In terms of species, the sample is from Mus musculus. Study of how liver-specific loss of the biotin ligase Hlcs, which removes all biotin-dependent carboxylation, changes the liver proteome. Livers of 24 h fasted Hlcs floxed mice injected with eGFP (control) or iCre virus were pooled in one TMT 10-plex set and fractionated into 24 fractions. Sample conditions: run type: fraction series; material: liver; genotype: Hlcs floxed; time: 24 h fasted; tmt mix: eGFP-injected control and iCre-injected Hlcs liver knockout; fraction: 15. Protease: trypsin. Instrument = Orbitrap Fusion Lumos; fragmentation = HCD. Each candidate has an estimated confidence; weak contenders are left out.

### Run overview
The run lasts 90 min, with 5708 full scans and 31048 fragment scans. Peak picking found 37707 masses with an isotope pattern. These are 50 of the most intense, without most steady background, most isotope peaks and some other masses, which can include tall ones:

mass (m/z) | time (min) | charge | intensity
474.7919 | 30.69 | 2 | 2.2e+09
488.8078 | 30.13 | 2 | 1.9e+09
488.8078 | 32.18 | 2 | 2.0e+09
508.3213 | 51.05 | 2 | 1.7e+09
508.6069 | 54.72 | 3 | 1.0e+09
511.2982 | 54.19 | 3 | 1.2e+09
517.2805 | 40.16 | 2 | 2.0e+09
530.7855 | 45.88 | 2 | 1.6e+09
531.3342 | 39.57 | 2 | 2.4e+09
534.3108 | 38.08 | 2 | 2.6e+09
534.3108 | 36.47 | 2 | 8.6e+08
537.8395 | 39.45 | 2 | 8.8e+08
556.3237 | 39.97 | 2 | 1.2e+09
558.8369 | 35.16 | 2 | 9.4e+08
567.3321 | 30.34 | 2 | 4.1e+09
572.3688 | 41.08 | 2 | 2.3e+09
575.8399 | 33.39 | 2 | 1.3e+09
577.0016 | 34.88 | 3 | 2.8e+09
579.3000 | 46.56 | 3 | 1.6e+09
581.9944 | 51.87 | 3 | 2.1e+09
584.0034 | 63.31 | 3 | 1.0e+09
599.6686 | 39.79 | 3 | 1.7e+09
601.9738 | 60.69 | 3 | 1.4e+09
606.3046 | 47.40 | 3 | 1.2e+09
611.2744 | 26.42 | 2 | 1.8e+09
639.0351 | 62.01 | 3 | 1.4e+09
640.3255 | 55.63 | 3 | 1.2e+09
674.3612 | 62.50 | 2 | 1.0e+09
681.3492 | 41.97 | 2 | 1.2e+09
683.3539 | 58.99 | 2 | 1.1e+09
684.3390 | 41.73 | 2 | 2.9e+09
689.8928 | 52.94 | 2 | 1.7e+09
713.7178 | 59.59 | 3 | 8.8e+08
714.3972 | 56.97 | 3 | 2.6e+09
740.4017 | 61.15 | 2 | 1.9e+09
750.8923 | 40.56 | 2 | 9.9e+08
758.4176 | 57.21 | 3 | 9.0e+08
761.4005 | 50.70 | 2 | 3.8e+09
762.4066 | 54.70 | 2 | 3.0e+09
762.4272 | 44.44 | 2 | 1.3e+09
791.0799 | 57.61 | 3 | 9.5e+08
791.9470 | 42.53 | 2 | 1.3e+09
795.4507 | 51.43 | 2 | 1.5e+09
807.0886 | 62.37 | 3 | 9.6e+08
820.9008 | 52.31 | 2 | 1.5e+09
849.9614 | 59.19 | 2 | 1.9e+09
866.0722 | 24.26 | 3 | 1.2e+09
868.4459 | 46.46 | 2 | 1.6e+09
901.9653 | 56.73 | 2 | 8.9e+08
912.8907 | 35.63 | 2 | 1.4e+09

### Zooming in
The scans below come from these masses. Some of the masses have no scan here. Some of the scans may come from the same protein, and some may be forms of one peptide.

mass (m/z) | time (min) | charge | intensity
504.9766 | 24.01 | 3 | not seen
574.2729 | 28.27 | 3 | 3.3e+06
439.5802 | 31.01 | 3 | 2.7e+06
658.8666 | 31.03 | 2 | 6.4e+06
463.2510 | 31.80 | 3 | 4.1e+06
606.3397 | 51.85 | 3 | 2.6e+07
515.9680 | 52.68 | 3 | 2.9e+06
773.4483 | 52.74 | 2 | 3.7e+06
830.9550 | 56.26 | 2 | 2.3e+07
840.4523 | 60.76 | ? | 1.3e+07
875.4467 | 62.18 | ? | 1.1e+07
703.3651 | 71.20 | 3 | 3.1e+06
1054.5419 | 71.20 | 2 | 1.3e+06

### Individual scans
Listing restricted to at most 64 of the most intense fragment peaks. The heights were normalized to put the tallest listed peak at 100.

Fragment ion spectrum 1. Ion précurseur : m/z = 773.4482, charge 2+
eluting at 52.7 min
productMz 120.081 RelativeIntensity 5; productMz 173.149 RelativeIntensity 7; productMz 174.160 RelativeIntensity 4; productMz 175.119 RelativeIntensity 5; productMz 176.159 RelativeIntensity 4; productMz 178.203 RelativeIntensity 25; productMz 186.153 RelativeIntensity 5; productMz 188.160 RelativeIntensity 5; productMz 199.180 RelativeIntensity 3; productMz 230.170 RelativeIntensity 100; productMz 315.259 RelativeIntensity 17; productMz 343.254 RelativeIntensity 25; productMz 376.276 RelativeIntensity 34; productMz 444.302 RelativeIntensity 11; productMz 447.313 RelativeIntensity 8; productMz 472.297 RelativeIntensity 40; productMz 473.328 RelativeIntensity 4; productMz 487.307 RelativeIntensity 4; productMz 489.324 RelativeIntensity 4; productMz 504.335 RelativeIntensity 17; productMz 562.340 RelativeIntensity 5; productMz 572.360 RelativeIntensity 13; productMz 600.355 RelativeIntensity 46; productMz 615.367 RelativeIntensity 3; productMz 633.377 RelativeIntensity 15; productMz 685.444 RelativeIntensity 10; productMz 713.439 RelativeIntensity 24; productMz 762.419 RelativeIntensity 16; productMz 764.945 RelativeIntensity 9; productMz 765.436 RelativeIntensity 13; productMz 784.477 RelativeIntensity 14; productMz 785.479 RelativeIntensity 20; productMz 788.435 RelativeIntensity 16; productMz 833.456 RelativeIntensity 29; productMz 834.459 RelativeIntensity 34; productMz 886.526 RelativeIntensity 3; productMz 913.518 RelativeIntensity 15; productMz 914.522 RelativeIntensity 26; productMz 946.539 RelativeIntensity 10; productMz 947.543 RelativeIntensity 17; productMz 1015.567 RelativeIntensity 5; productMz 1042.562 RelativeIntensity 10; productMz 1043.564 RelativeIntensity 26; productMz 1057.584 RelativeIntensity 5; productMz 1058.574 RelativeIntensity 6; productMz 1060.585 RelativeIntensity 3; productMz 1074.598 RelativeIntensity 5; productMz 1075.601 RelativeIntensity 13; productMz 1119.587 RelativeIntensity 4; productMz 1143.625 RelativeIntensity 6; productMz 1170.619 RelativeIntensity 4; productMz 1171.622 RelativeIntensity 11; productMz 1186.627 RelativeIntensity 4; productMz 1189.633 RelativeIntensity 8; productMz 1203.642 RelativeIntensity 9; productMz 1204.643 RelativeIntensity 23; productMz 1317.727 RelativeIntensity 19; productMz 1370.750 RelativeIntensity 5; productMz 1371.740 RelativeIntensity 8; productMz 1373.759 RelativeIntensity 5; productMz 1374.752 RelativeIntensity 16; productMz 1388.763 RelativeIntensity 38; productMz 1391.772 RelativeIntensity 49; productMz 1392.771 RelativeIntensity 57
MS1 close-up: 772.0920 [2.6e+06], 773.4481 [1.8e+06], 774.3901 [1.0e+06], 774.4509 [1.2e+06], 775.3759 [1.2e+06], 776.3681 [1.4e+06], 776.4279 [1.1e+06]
Matched peaks:
230.170  cleaved tag
315.259  a1
343.254  b1
376.276  y1
444.302  a2
472.297  b2
487.307  y2-NH3
504.335  y2
572.360  a3
600.355  b3
615.367  y3-H2O
633.377  y3
685.444  a4
713.439  b4
762.419  y4
784.477  b5
833.456  y5
913.518  b6
946.539  y6
1042.562  b7
1074.598  y7
1170.619  b8
1203.642  y8
Rank 1: (tmt)-LEQIAEEQK(tmt) (prob. 99%)

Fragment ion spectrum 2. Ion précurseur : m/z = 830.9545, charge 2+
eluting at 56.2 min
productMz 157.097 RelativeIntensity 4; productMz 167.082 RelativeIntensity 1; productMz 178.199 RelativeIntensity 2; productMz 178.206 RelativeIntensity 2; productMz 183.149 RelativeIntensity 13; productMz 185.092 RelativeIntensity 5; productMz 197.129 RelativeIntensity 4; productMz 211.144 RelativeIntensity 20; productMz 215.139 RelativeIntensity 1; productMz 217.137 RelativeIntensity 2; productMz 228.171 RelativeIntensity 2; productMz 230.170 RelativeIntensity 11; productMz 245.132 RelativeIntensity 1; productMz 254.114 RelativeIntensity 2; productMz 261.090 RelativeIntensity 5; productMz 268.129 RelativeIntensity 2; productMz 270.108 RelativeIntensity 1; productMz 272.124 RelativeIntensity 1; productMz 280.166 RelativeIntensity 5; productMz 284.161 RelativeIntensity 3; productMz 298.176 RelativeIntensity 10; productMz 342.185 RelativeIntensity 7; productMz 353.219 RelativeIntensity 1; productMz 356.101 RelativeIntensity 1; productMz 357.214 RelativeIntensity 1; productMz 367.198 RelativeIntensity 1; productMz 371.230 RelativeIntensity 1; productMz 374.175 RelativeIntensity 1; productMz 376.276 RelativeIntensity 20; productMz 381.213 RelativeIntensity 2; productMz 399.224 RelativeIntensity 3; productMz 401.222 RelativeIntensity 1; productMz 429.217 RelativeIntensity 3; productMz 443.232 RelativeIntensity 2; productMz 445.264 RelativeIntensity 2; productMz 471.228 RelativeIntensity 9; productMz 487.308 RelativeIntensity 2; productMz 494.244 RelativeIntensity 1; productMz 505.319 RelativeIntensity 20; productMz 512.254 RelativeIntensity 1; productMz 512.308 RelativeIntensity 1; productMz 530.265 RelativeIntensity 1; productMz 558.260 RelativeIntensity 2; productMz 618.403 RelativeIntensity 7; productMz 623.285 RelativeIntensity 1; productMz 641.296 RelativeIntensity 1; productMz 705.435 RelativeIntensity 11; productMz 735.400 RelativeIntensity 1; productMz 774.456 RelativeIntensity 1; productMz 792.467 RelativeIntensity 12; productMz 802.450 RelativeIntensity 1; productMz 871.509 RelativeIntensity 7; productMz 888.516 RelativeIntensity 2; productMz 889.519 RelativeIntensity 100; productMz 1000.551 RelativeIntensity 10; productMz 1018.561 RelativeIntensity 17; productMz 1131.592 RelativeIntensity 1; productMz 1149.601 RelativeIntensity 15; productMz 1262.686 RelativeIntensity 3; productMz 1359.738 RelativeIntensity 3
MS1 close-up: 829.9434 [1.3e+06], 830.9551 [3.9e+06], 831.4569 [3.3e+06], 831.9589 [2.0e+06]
Matched peaks:
157.097  SP-CO internal
167.082  SP-H2O internal
183.149  PL-CO internal
185.092  SP internal
197.129  b2-H2O
211.144  PL internal
215.139  b2
217.137  LM-CO internal
230.170  cleaved tag
245.132  LM internal
254.114  PSS-H2O internal
261.090  ME internal
272.124  PSS internal
280.166  SPL-H2O internal
284.161  b3-H2O
298.176  SPL internal
342.185  PLM internal
371.230  a4
374.175  LME internal
376.276  y1
381.213  b4-H2O
399.224  b4
429.217  SPLM internal
445.264  y6++
471.228  PLME internal
487.308  y2-H2O
505.319  y2
512.308  b5
618.403  y3
705.435  y4
774.456  y5-H2O
792.467  y5
871.509  y6-H2O
889.519  y6
1000.551  y7-H2O
1018.561  y7
1131.592  y8-H2O
1149.601  y8
1262.686  y9
1359.738  y10
Rank 1: ITSPLMEPSSIEK(tmt) (prob. 99%)

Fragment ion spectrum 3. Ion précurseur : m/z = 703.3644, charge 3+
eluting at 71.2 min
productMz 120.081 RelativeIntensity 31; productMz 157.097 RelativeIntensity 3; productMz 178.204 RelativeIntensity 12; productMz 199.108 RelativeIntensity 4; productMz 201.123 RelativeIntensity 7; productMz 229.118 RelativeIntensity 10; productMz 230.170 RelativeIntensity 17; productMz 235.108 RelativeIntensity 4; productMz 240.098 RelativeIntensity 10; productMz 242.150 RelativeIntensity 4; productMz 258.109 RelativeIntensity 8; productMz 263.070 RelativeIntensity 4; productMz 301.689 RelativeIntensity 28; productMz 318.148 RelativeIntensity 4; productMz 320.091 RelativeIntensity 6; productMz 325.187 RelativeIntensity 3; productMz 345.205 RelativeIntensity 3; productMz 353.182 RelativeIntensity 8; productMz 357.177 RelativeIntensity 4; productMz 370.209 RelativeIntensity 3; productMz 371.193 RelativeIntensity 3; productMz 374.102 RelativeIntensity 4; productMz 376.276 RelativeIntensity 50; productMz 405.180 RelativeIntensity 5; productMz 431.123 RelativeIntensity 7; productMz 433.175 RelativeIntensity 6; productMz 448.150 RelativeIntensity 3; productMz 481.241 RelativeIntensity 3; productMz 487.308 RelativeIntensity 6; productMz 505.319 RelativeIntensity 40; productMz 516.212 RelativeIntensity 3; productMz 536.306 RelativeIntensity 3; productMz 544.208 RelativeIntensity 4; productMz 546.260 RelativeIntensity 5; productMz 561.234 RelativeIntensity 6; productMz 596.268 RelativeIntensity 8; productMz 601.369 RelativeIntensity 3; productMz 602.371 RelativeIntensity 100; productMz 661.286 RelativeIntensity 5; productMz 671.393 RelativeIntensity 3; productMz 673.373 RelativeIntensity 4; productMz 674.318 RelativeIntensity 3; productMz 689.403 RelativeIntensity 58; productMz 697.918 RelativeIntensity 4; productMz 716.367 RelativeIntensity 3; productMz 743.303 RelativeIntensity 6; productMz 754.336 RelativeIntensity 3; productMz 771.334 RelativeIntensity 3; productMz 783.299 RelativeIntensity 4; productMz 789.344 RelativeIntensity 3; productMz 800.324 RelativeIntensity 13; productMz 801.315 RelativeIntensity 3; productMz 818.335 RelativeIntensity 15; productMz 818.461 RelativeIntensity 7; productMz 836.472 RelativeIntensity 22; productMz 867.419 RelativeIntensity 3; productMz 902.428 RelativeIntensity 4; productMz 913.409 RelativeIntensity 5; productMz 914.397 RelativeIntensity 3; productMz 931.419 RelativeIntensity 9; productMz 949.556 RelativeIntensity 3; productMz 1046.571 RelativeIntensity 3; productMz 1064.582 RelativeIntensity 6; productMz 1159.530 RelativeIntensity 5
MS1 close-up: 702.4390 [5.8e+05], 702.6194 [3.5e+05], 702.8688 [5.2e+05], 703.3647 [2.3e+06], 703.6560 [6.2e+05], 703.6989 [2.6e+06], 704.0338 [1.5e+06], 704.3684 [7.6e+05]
Matched peaks:
120.081  Imm-F
201.123  ID-CO internal
229.118  ID internal
230.170  cleaved tag
235.108  FS internal
240.098  b2-H2O
242.150  QL internal
258.109  b2
263.070  DM(ox) internal
301.689  y3++
318.148  M(ox)GL internal
320.091  DM(ox)G internal
345.205  y4++
353.182  b3-H2O
357.177  LQD internal
370.209  QLQ internal
371.193  b3
376.276  y1
433.175  DM(ox)GL internal
448.150  QDM(ox)G internal
481.241  b4-H2O
487.308  y2-H2O
505.319  y2
596.268  b5-H2O
602.371  y3
671.393  y4-H2O
689.403  y4
743.303  b6-H2O
754.336  b7-CH4SO
800.324  b7-H2O
801.315  b7-NH3
818.335  b7
818.461  y5-H2O
836.472  y5
867.419  b8-CH4SO
913.409  b8-H2O
914.397  b8-NH3
931.419  b8
949.556  y6
1046.571  y7-H2O
1064.582  y7
1159.530  b10
Rank 1: EQLQDM(ox)GLIDLFSPEK(tmt) (prob. 99%)

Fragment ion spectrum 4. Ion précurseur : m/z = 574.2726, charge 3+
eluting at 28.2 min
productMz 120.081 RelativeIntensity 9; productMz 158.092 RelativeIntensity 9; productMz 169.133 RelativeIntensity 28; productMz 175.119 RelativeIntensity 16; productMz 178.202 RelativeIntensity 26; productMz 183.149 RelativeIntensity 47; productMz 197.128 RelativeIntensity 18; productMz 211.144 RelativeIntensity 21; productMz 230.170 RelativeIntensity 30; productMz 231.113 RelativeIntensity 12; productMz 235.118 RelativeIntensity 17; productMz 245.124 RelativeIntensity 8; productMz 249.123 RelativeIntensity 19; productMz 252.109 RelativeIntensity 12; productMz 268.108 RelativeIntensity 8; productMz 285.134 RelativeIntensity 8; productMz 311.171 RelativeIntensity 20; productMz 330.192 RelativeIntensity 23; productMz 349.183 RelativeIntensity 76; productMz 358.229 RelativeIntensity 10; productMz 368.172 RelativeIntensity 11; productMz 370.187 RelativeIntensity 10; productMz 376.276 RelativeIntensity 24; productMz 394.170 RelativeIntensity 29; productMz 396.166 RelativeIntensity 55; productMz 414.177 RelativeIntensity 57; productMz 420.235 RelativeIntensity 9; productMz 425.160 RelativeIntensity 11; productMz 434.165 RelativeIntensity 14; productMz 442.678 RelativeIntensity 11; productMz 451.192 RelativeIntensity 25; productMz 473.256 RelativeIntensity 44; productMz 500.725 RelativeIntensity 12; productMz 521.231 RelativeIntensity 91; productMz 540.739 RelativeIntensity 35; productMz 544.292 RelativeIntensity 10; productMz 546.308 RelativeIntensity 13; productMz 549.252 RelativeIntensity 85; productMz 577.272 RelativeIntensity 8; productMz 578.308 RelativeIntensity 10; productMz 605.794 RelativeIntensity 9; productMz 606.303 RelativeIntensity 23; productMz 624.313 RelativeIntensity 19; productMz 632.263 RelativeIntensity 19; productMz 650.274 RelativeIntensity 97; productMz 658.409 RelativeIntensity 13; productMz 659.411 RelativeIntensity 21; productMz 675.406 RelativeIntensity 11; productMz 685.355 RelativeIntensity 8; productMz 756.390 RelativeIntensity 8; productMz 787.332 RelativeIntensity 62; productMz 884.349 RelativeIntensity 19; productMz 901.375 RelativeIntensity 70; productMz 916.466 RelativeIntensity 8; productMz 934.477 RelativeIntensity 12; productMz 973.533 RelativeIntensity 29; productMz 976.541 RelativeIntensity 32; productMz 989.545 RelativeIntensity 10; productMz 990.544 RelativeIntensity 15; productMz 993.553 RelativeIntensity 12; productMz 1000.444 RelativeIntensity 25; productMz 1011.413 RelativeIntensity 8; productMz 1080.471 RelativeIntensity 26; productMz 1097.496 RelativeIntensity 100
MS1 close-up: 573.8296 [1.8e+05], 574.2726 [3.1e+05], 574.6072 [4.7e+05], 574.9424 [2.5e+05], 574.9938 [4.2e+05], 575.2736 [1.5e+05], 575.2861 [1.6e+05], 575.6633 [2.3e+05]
Matched peaks:
120.081  Imm-F
158.092  y1-NH3
169.133  PV-CO internal
175.119  y1
183.149  PL-CO internal
197.128  PV internal
211.144  PL internal
235.118  HP internal
245.124  y2-NH3
249.123  a2
252.109  NH internal
285.134  FH internal
311.171  PVN internal
349.183  y3
394.170  y7++
396.166  b3-H2O
414.177  b3
442.678  y8-NH3++
451.192  y8++
500.725  y9++
521.231  y5
540.739  y10-NH3++
549.252  y10++
577.272  PVNHE internal
605.794  y11++
606.303  b5-H2O
624.313  b5
632.263  y6-H2O
650.274  y6
787.332  y7
884.349  y8-NH3
901.375  y8
916.466  b8-H2O
934.477  b8
1000.444  y9
1080.471  y10-NH3
1097.496  y10
Rank 1: EFHPLPVNHEGDSSR (prob. 99%)

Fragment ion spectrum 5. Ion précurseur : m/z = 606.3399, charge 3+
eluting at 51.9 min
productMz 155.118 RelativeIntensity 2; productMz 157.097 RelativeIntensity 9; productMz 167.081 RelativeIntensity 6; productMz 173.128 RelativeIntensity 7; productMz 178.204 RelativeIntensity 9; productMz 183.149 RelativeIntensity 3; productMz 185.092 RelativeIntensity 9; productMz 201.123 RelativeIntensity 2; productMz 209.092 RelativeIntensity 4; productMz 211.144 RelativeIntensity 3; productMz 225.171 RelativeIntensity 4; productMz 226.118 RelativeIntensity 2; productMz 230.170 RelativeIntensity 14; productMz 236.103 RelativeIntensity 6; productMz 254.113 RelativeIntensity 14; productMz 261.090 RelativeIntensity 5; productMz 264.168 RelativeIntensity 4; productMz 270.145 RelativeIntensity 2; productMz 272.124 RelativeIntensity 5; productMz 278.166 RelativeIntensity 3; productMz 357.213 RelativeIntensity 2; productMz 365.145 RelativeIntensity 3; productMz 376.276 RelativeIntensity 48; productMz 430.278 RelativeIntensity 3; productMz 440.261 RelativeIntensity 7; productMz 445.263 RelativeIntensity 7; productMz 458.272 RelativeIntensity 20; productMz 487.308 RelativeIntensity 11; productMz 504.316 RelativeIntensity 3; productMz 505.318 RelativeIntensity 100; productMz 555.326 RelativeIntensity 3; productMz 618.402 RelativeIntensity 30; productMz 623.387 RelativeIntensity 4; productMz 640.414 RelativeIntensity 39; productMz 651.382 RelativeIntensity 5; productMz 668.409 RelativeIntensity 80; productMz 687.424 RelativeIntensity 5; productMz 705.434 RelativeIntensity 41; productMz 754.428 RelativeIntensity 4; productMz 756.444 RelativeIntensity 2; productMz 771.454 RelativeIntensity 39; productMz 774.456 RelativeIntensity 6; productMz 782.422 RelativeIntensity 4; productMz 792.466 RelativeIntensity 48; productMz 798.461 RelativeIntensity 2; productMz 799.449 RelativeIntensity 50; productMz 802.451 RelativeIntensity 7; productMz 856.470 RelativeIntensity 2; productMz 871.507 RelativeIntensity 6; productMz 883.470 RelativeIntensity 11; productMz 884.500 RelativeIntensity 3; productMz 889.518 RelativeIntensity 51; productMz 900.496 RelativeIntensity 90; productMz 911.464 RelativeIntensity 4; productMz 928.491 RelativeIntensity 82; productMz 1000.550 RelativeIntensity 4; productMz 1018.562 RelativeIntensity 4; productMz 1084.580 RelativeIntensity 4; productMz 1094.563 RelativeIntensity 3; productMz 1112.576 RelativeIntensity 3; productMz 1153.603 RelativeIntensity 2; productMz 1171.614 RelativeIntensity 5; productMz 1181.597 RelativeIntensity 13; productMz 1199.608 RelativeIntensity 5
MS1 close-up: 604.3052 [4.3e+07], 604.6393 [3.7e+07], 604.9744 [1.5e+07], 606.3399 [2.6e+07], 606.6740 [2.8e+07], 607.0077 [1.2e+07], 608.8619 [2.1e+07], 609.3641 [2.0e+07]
Compared with scan 2, the neutral mass is about 156.10 Da heavier. Shared peaks include scan 2's y1, y2, y3, y4, y5, y6, y6++ and y7. Shifted by that mass: that scan's b4 to 555.326 (b5 here), b5 to 668.409 (b6 here).
Matched peaks:
157.097  SP-CO internal
167.081  SP-H2O internal
173.128  SI-CO internal
183.149  PL-CO internal
185.092  SP internal
201.123  SI internal
211.144  PL internal
230.170  cleaved tag
254.113  PSS-H2O internal
261.090  ME internal
272.124  PSS internal
278.166  b5++
376.276  y1
430.278  a4
440.261  b4-H2O
445.263  y6++
458.272  b4
487.308  y2-H2O
505.318  y2
555.326  b5
618.402  y3
640.414  a6
651.382  b6-NH3
668.409  b6
687.424  y4-H2O
705.434  y4
771.454  a7
774.456  y5-H2O
782.422  b7-NH3
792.466  y5
799.449  b7
871.507  y6-H2O
889.518  y6
900.496  a8
911.464  b8-NH3
928.491  b8
1000.550  y7-H2O
1018.562  y7
1084.580  a10
1094.563  b10-H2O
1112.576  b10
1171.614  a11
1181.597  b11-H2O
1199.608  b11
Rank 1: RITSPLMEPSSIEK(tmt) (prob. 99%)

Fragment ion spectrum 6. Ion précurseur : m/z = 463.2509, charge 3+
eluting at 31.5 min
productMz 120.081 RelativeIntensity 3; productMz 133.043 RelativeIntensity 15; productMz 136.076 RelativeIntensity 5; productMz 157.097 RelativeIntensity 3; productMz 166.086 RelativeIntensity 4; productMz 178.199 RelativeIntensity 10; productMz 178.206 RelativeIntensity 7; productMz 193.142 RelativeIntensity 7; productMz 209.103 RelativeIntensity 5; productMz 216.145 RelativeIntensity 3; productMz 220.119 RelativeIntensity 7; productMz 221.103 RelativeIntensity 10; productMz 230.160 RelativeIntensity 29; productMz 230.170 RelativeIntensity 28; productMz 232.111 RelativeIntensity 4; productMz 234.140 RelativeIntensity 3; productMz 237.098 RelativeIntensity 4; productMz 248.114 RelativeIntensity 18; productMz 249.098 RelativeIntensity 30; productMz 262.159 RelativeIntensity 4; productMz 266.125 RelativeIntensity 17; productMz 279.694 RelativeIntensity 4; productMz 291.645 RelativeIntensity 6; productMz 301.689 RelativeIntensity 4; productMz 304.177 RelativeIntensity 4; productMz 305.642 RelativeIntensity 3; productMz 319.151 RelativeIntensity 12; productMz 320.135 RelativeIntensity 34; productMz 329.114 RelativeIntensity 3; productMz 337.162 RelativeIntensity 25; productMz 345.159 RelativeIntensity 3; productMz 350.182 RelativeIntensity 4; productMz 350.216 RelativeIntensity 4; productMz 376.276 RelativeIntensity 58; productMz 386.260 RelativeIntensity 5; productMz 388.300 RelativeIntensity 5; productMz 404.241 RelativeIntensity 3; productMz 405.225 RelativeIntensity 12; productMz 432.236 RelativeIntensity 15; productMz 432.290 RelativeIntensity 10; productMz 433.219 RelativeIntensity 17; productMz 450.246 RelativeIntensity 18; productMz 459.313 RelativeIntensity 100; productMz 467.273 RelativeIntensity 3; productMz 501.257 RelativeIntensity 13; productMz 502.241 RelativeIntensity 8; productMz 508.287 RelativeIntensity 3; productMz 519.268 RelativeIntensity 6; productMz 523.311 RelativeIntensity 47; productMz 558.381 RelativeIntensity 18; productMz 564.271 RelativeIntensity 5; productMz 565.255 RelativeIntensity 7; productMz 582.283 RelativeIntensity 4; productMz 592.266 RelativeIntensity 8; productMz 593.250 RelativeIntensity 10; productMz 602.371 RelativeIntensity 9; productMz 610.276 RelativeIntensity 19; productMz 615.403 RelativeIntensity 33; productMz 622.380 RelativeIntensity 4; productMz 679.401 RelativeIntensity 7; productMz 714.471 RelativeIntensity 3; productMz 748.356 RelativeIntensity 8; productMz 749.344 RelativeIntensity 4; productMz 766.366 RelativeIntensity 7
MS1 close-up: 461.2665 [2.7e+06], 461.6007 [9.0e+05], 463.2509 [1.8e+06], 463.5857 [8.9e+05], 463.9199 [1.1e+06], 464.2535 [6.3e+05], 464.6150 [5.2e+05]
Matched peaks:
133.043  Imm-C(cam)
157.097  VG internal
209.103  HA internal
230.160  y2-CH4SO++
230.170  cleaved tag
248.114  b2-H2O
249.098  b2-NH3
262.159  y2++
266.125  b2
305.642  b5++
319.151  b3-H2O
320.135  b3-NH3
337.162  b3
345.159  ALC(cam) internal
376.276  y1
432.236  b4-H2O
433.219  b8++
450.246  b4
459.313  y2-CH4SO
523.311  y2
558.381  y3-CH4SO
582.283  a5
592.266  b5-H2O
593.250  b5-NH3
610.276  b5
615.403  y4-CH4SO
622.380  y3
679.401  y4
714.471  y5-CH4SO
748.356  b7-H2O
749.344  b7-NH3
766.366  b7
Rank 1: QHALC(cam)VGVM(ox)K(tmt) (prob. 99%)

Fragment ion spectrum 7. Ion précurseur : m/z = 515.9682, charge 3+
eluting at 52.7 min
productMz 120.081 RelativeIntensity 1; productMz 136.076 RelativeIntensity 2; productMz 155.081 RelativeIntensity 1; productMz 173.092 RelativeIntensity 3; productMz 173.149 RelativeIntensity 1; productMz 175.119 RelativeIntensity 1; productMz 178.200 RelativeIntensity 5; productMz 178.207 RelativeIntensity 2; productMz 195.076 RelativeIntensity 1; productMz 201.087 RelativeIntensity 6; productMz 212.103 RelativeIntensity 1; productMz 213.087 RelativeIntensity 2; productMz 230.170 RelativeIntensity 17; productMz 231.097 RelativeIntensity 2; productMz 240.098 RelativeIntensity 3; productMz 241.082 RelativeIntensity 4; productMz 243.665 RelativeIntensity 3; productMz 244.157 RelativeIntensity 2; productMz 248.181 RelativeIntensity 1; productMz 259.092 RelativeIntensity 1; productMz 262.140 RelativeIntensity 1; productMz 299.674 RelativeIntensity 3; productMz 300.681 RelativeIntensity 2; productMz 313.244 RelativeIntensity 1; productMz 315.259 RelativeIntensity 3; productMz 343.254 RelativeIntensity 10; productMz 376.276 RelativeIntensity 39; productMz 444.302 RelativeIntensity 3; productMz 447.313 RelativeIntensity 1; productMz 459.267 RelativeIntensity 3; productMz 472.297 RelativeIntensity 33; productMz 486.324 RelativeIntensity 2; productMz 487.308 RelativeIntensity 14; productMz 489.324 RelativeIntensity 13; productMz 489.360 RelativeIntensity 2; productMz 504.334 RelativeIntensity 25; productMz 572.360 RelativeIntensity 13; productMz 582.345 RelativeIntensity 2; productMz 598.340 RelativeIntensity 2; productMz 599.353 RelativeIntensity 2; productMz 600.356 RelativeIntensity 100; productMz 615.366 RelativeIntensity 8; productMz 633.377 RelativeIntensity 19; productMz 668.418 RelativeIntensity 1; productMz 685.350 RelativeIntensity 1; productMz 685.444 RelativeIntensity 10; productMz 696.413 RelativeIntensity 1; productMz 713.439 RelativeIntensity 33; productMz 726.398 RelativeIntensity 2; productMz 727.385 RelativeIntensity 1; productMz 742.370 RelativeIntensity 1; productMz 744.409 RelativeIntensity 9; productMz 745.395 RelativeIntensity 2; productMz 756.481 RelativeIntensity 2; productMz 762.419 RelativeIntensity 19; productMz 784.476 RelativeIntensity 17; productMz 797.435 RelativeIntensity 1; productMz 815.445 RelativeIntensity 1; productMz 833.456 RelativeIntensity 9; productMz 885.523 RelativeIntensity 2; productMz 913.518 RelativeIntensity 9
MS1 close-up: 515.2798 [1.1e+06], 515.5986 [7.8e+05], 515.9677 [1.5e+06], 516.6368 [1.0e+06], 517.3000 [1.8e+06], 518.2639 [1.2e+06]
Same neutral mass as scan 1, in a different charge state and at about the same time. Shared peaks include scan 1's b4, b5, b6, y1, y2, y3, y4 and y5.
Matched peaks:
173.092  AE-CO internal
201.087  AE internal
230.170  cleaved tag
231.097  EE-CO internal
241.082  EE-H2O internal
244.157  y2-NH3++
259.092  EE internal
315.259  a1
343.254  b1
376.276  y1
444.302  a2
472.297  b2
486.324  y2-H2O
487.308  y2-NH3
504.334  y2
572.360  a3
582.345  b3-H2O
600.356  b3
615.366  y3-H2O
633.377  y3
685.444  a4
696.413  b4-NH3
713.439  b4
744.409  y4-H2O
745.395  y4-NH3
756.481  a5
762.419  y4
784.476  b5
815.445  y5-H2O
833.456  y5
885.523  a6
913.518  b6
Rank 1: (tmt)-LEQIAEEQK(tmt) (prob. 99%)

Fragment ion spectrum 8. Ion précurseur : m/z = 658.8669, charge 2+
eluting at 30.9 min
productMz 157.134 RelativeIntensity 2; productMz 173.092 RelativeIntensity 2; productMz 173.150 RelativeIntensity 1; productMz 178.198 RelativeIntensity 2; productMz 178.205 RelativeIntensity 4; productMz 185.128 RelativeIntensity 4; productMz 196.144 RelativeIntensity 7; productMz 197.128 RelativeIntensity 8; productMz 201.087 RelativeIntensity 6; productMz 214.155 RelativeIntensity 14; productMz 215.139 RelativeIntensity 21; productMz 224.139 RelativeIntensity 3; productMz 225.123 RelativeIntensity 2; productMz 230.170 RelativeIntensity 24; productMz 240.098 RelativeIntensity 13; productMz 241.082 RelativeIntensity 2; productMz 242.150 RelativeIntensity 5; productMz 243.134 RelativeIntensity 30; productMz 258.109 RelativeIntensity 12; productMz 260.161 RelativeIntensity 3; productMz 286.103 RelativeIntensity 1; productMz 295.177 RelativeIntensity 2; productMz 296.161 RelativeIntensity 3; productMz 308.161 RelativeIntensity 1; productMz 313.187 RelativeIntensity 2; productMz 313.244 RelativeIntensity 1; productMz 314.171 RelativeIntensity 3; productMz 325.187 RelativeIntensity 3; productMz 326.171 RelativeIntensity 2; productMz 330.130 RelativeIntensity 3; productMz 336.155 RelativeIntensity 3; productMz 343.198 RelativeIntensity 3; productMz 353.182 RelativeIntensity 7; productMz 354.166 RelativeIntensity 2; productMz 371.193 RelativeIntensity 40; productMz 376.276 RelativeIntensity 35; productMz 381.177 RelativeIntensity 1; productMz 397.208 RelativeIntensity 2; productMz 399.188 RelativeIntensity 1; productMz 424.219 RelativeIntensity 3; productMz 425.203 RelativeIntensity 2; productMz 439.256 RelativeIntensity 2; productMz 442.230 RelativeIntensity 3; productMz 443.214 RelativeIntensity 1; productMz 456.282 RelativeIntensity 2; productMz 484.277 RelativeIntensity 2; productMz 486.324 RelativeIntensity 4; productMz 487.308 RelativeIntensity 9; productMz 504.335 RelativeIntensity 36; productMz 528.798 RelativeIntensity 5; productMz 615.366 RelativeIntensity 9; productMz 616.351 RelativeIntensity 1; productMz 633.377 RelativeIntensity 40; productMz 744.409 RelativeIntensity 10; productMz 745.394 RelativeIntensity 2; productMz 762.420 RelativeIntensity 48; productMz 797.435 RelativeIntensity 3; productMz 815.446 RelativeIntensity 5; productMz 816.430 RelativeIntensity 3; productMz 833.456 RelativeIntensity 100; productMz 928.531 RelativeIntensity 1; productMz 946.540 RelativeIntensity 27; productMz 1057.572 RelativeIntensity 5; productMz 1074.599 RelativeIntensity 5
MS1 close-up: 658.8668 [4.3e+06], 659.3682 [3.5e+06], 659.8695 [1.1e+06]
Compared with scan 1, this peptide measures about 229.16 Da lighter. Recurring here: that scan's y1, y2, y3, y4, y5, y6 and y7. Moved by the same mass: that scan's b2 to 243.134, b3 to 371.193, b4 to 484.277.
Matched peaks:
157.134  IA-CO internal
173.092  AE-CO internal
185.128  IA internal
201.087  AE internal
214.155  QI-CO internal
215.139  a2
225.123  b2-H2O
230.170  cleaved tag
240.098  EQ-H2O internal
242.150  QI internal
243.134  b2
258.109  EQ internal
296.161  IAE-H2O internal
313.187  QIA internal
314.171  IAE internal
330.130  AEE internal
343.198  a3
353.182  b3-H2O
354.166  b3-NH3
371.193  b3
376.276  y1
442.230  EQIA internal
443.214  IAEE internal
456.282  a4
484.277  b4
486.324  y2-H2O
487.308  y2-NH3
504.335  y2
528.798  y7-H2O++
615.366  y3-H2O
616.351  y3-NH3
633.377  y3
744.409  y4-H2O
745.394  y4-NH3
762.420  y4
815.446  y5-H2O
816.430  y5-NH3
833.456  y5
928.531  y6-H2O
946.540  y6
1057.572  y7-NH3
1074.599  y7
Rank 1: LEQIAEEQK(tmt) (prob. 99%)

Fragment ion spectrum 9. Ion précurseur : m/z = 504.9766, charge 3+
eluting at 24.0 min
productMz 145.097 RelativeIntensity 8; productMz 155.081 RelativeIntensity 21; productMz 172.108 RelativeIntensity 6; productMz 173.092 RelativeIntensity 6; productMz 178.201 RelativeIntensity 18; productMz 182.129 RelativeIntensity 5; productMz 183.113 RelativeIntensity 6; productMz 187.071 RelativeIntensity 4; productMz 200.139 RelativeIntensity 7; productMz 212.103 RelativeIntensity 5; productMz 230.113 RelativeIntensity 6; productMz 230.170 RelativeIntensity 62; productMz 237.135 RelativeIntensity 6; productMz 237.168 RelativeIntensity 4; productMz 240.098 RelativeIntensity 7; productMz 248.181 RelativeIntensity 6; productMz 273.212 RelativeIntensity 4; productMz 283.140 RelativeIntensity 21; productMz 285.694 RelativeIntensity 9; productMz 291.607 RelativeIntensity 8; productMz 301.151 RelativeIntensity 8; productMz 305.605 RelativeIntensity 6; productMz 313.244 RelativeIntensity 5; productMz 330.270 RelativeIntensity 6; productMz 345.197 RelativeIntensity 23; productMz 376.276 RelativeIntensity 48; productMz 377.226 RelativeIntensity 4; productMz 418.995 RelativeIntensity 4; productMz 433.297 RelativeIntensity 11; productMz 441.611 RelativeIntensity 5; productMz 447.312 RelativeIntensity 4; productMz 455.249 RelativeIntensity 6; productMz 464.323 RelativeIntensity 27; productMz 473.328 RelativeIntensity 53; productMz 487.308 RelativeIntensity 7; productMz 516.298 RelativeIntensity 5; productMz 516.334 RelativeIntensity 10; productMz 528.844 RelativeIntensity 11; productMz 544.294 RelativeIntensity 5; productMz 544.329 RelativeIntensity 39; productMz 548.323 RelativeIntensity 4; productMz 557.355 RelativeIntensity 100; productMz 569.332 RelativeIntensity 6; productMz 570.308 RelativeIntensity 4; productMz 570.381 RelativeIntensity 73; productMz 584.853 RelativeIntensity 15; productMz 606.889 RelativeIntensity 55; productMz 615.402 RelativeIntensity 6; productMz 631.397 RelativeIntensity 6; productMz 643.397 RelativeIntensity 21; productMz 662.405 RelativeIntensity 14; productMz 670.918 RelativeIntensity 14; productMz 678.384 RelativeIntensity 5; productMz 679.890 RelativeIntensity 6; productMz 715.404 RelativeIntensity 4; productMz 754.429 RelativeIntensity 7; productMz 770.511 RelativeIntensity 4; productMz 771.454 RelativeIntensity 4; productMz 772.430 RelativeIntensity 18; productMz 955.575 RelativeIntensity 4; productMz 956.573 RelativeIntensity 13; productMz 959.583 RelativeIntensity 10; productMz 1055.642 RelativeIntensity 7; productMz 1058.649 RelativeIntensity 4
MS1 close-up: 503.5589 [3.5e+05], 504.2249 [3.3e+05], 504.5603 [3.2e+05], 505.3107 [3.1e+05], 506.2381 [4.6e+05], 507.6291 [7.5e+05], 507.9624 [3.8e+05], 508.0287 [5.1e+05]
Matched peaks:
145.097  a2
155.081  b2-H2O
173.092  b2
187.071  GE internal
212.103  TQ-H2O internal
230.113  TQ internal
230.170  cleaved tag
237.168  y2++
283.140  b3-H2O
285.694  y3++
301.151  b3
376.276  y1
464.323  y4++
473.328  y2
487.308  EK(tmt) internal
528.844  y5++
544.329  GEK(tmt) internal
557.355  y6++
569.332  b9++
570.381  y3
606.889  y7++
643.397  VGEK(tmt) internal
662.405  y8-NH3++
670.918  y8++
Rank 1: ATQVGEK(tmt)PPK(tmt) (prob. 99%)

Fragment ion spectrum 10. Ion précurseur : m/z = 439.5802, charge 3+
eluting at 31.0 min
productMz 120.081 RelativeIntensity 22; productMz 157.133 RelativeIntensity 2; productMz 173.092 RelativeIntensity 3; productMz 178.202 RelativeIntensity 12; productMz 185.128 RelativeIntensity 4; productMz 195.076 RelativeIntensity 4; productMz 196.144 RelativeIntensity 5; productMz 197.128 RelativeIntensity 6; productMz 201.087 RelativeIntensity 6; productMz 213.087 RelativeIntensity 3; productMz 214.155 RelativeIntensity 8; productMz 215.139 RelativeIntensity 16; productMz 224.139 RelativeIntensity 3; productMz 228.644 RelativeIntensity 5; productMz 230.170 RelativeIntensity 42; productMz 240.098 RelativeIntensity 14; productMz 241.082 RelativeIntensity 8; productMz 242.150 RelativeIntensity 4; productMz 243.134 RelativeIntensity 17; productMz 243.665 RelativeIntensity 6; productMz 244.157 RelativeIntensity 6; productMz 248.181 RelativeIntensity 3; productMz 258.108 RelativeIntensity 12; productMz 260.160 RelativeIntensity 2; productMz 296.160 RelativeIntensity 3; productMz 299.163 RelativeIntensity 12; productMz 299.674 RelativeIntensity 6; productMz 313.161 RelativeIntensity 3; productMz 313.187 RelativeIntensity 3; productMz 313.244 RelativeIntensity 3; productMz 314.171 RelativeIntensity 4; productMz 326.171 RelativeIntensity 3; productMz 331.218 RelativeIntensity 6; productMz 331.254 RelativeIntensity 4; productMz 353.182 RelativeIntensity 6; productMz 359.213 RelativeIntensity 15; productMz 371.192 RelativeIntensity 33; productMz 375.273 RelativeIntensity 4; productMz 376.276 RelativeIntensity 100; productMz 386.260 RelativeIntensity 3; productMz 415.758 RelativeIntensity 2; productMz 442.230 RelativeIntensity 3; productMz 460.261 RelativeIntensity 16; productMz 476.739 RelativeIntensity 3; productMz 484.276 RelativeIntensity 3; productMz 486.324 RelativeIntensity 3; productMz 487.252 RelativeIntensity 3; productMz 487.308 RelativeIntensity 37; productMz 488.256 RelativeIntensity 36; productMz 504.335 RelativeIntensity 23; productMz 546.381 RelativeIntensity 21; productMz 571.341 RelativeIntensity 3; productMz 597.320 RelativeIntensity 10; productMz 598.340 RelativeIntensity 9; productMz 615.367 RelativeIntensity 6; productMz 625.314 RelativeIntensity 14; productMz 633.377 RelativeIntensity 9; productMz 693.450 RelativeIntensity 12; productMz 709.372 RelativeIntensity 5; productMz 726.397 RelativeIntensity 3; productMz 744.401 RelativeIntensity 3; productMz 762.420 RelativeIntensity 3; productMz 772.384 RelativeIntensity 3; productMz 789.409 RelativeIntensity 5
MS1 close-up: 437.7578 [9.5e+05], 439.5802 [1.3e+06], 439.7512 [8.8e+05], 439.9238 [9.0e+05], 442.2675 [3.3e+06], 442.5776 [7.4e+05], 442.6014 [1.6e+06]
Same neutral mass as scan 8, in a different charge state and at about the same time. Shared peaks include that scan's b2, b3, b4, y1, y2, y3 and y4.
Matched peaks:
215.139  a2
230.170  cleaved tag
243.134  b2
244.157  y2-NH3++
296.160  IAE-H2O internal
313.187  QIA internal
314.171  IAE internal
353.182  b3-H2O
371.192  b3
376.276  y1
442.230  EQIA internal
484.276  b4
486.324  y2-H2O
487.308  y2-NH3
504.335  y2
615.367  y3-H2O
633.377  y3
762.420  y4
Rank 1: LEQIAEEQK(tmt) (prob. 99%)

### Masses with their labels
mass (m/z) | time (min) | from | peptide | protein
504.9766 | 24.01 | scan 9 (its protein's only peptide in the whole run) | ATQVGEK(tmt)PPK(tmt) | Vasp (rests on one peptide)
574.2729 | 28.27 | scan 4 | EFHPLPVNHEGDSSR | Fggy
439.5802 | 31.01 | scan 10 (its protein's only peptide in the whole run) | LEQIAEEQK(tmt) | Raly (rests on one peptide)
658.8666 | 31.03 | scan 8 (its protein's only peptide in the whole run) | LEQIAEEQK(tmt) | Raly (rests on one peptide)
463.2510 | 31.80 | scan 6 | QHALC(cam)VGVM(ox)K(tmt) | Mcts1
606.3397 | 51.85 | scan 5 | RITSPLMEPSSIEK(tmt) | Psma5
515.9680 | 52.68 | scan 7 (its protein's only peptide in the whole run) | (tmt)-LEQIAEEQK(tmt) | Raly (rests on one peptide)
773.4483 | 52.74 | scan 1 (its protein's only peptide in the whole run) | (tmt)-LEQIAEEQK(tmt) | Raly (rests on one peptide)
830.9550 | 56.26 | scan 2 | ITSPLMEPSSIEK(tmt) | Psma5
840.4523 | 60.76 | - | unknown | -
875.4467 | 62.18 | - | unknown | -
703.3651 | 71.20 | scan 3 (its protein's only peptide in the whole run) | EQLQDM(ox)GLIDLFSPEK(tmt) | Serpinc1 (rests on one peptide)
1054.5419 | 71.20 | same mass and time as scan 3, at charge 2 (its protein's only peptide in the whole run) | EQLQDM(ox)GLIDLFSPEK(tmt) | Serpinc1 (rests on one peptide)

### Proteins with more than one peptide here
- Scans 2 and 5: 2 peptides of Proteasome subunit alpha type-5 (Psma5, Q9Z2U1). These scans cover residues 53-66 of its 241 residues.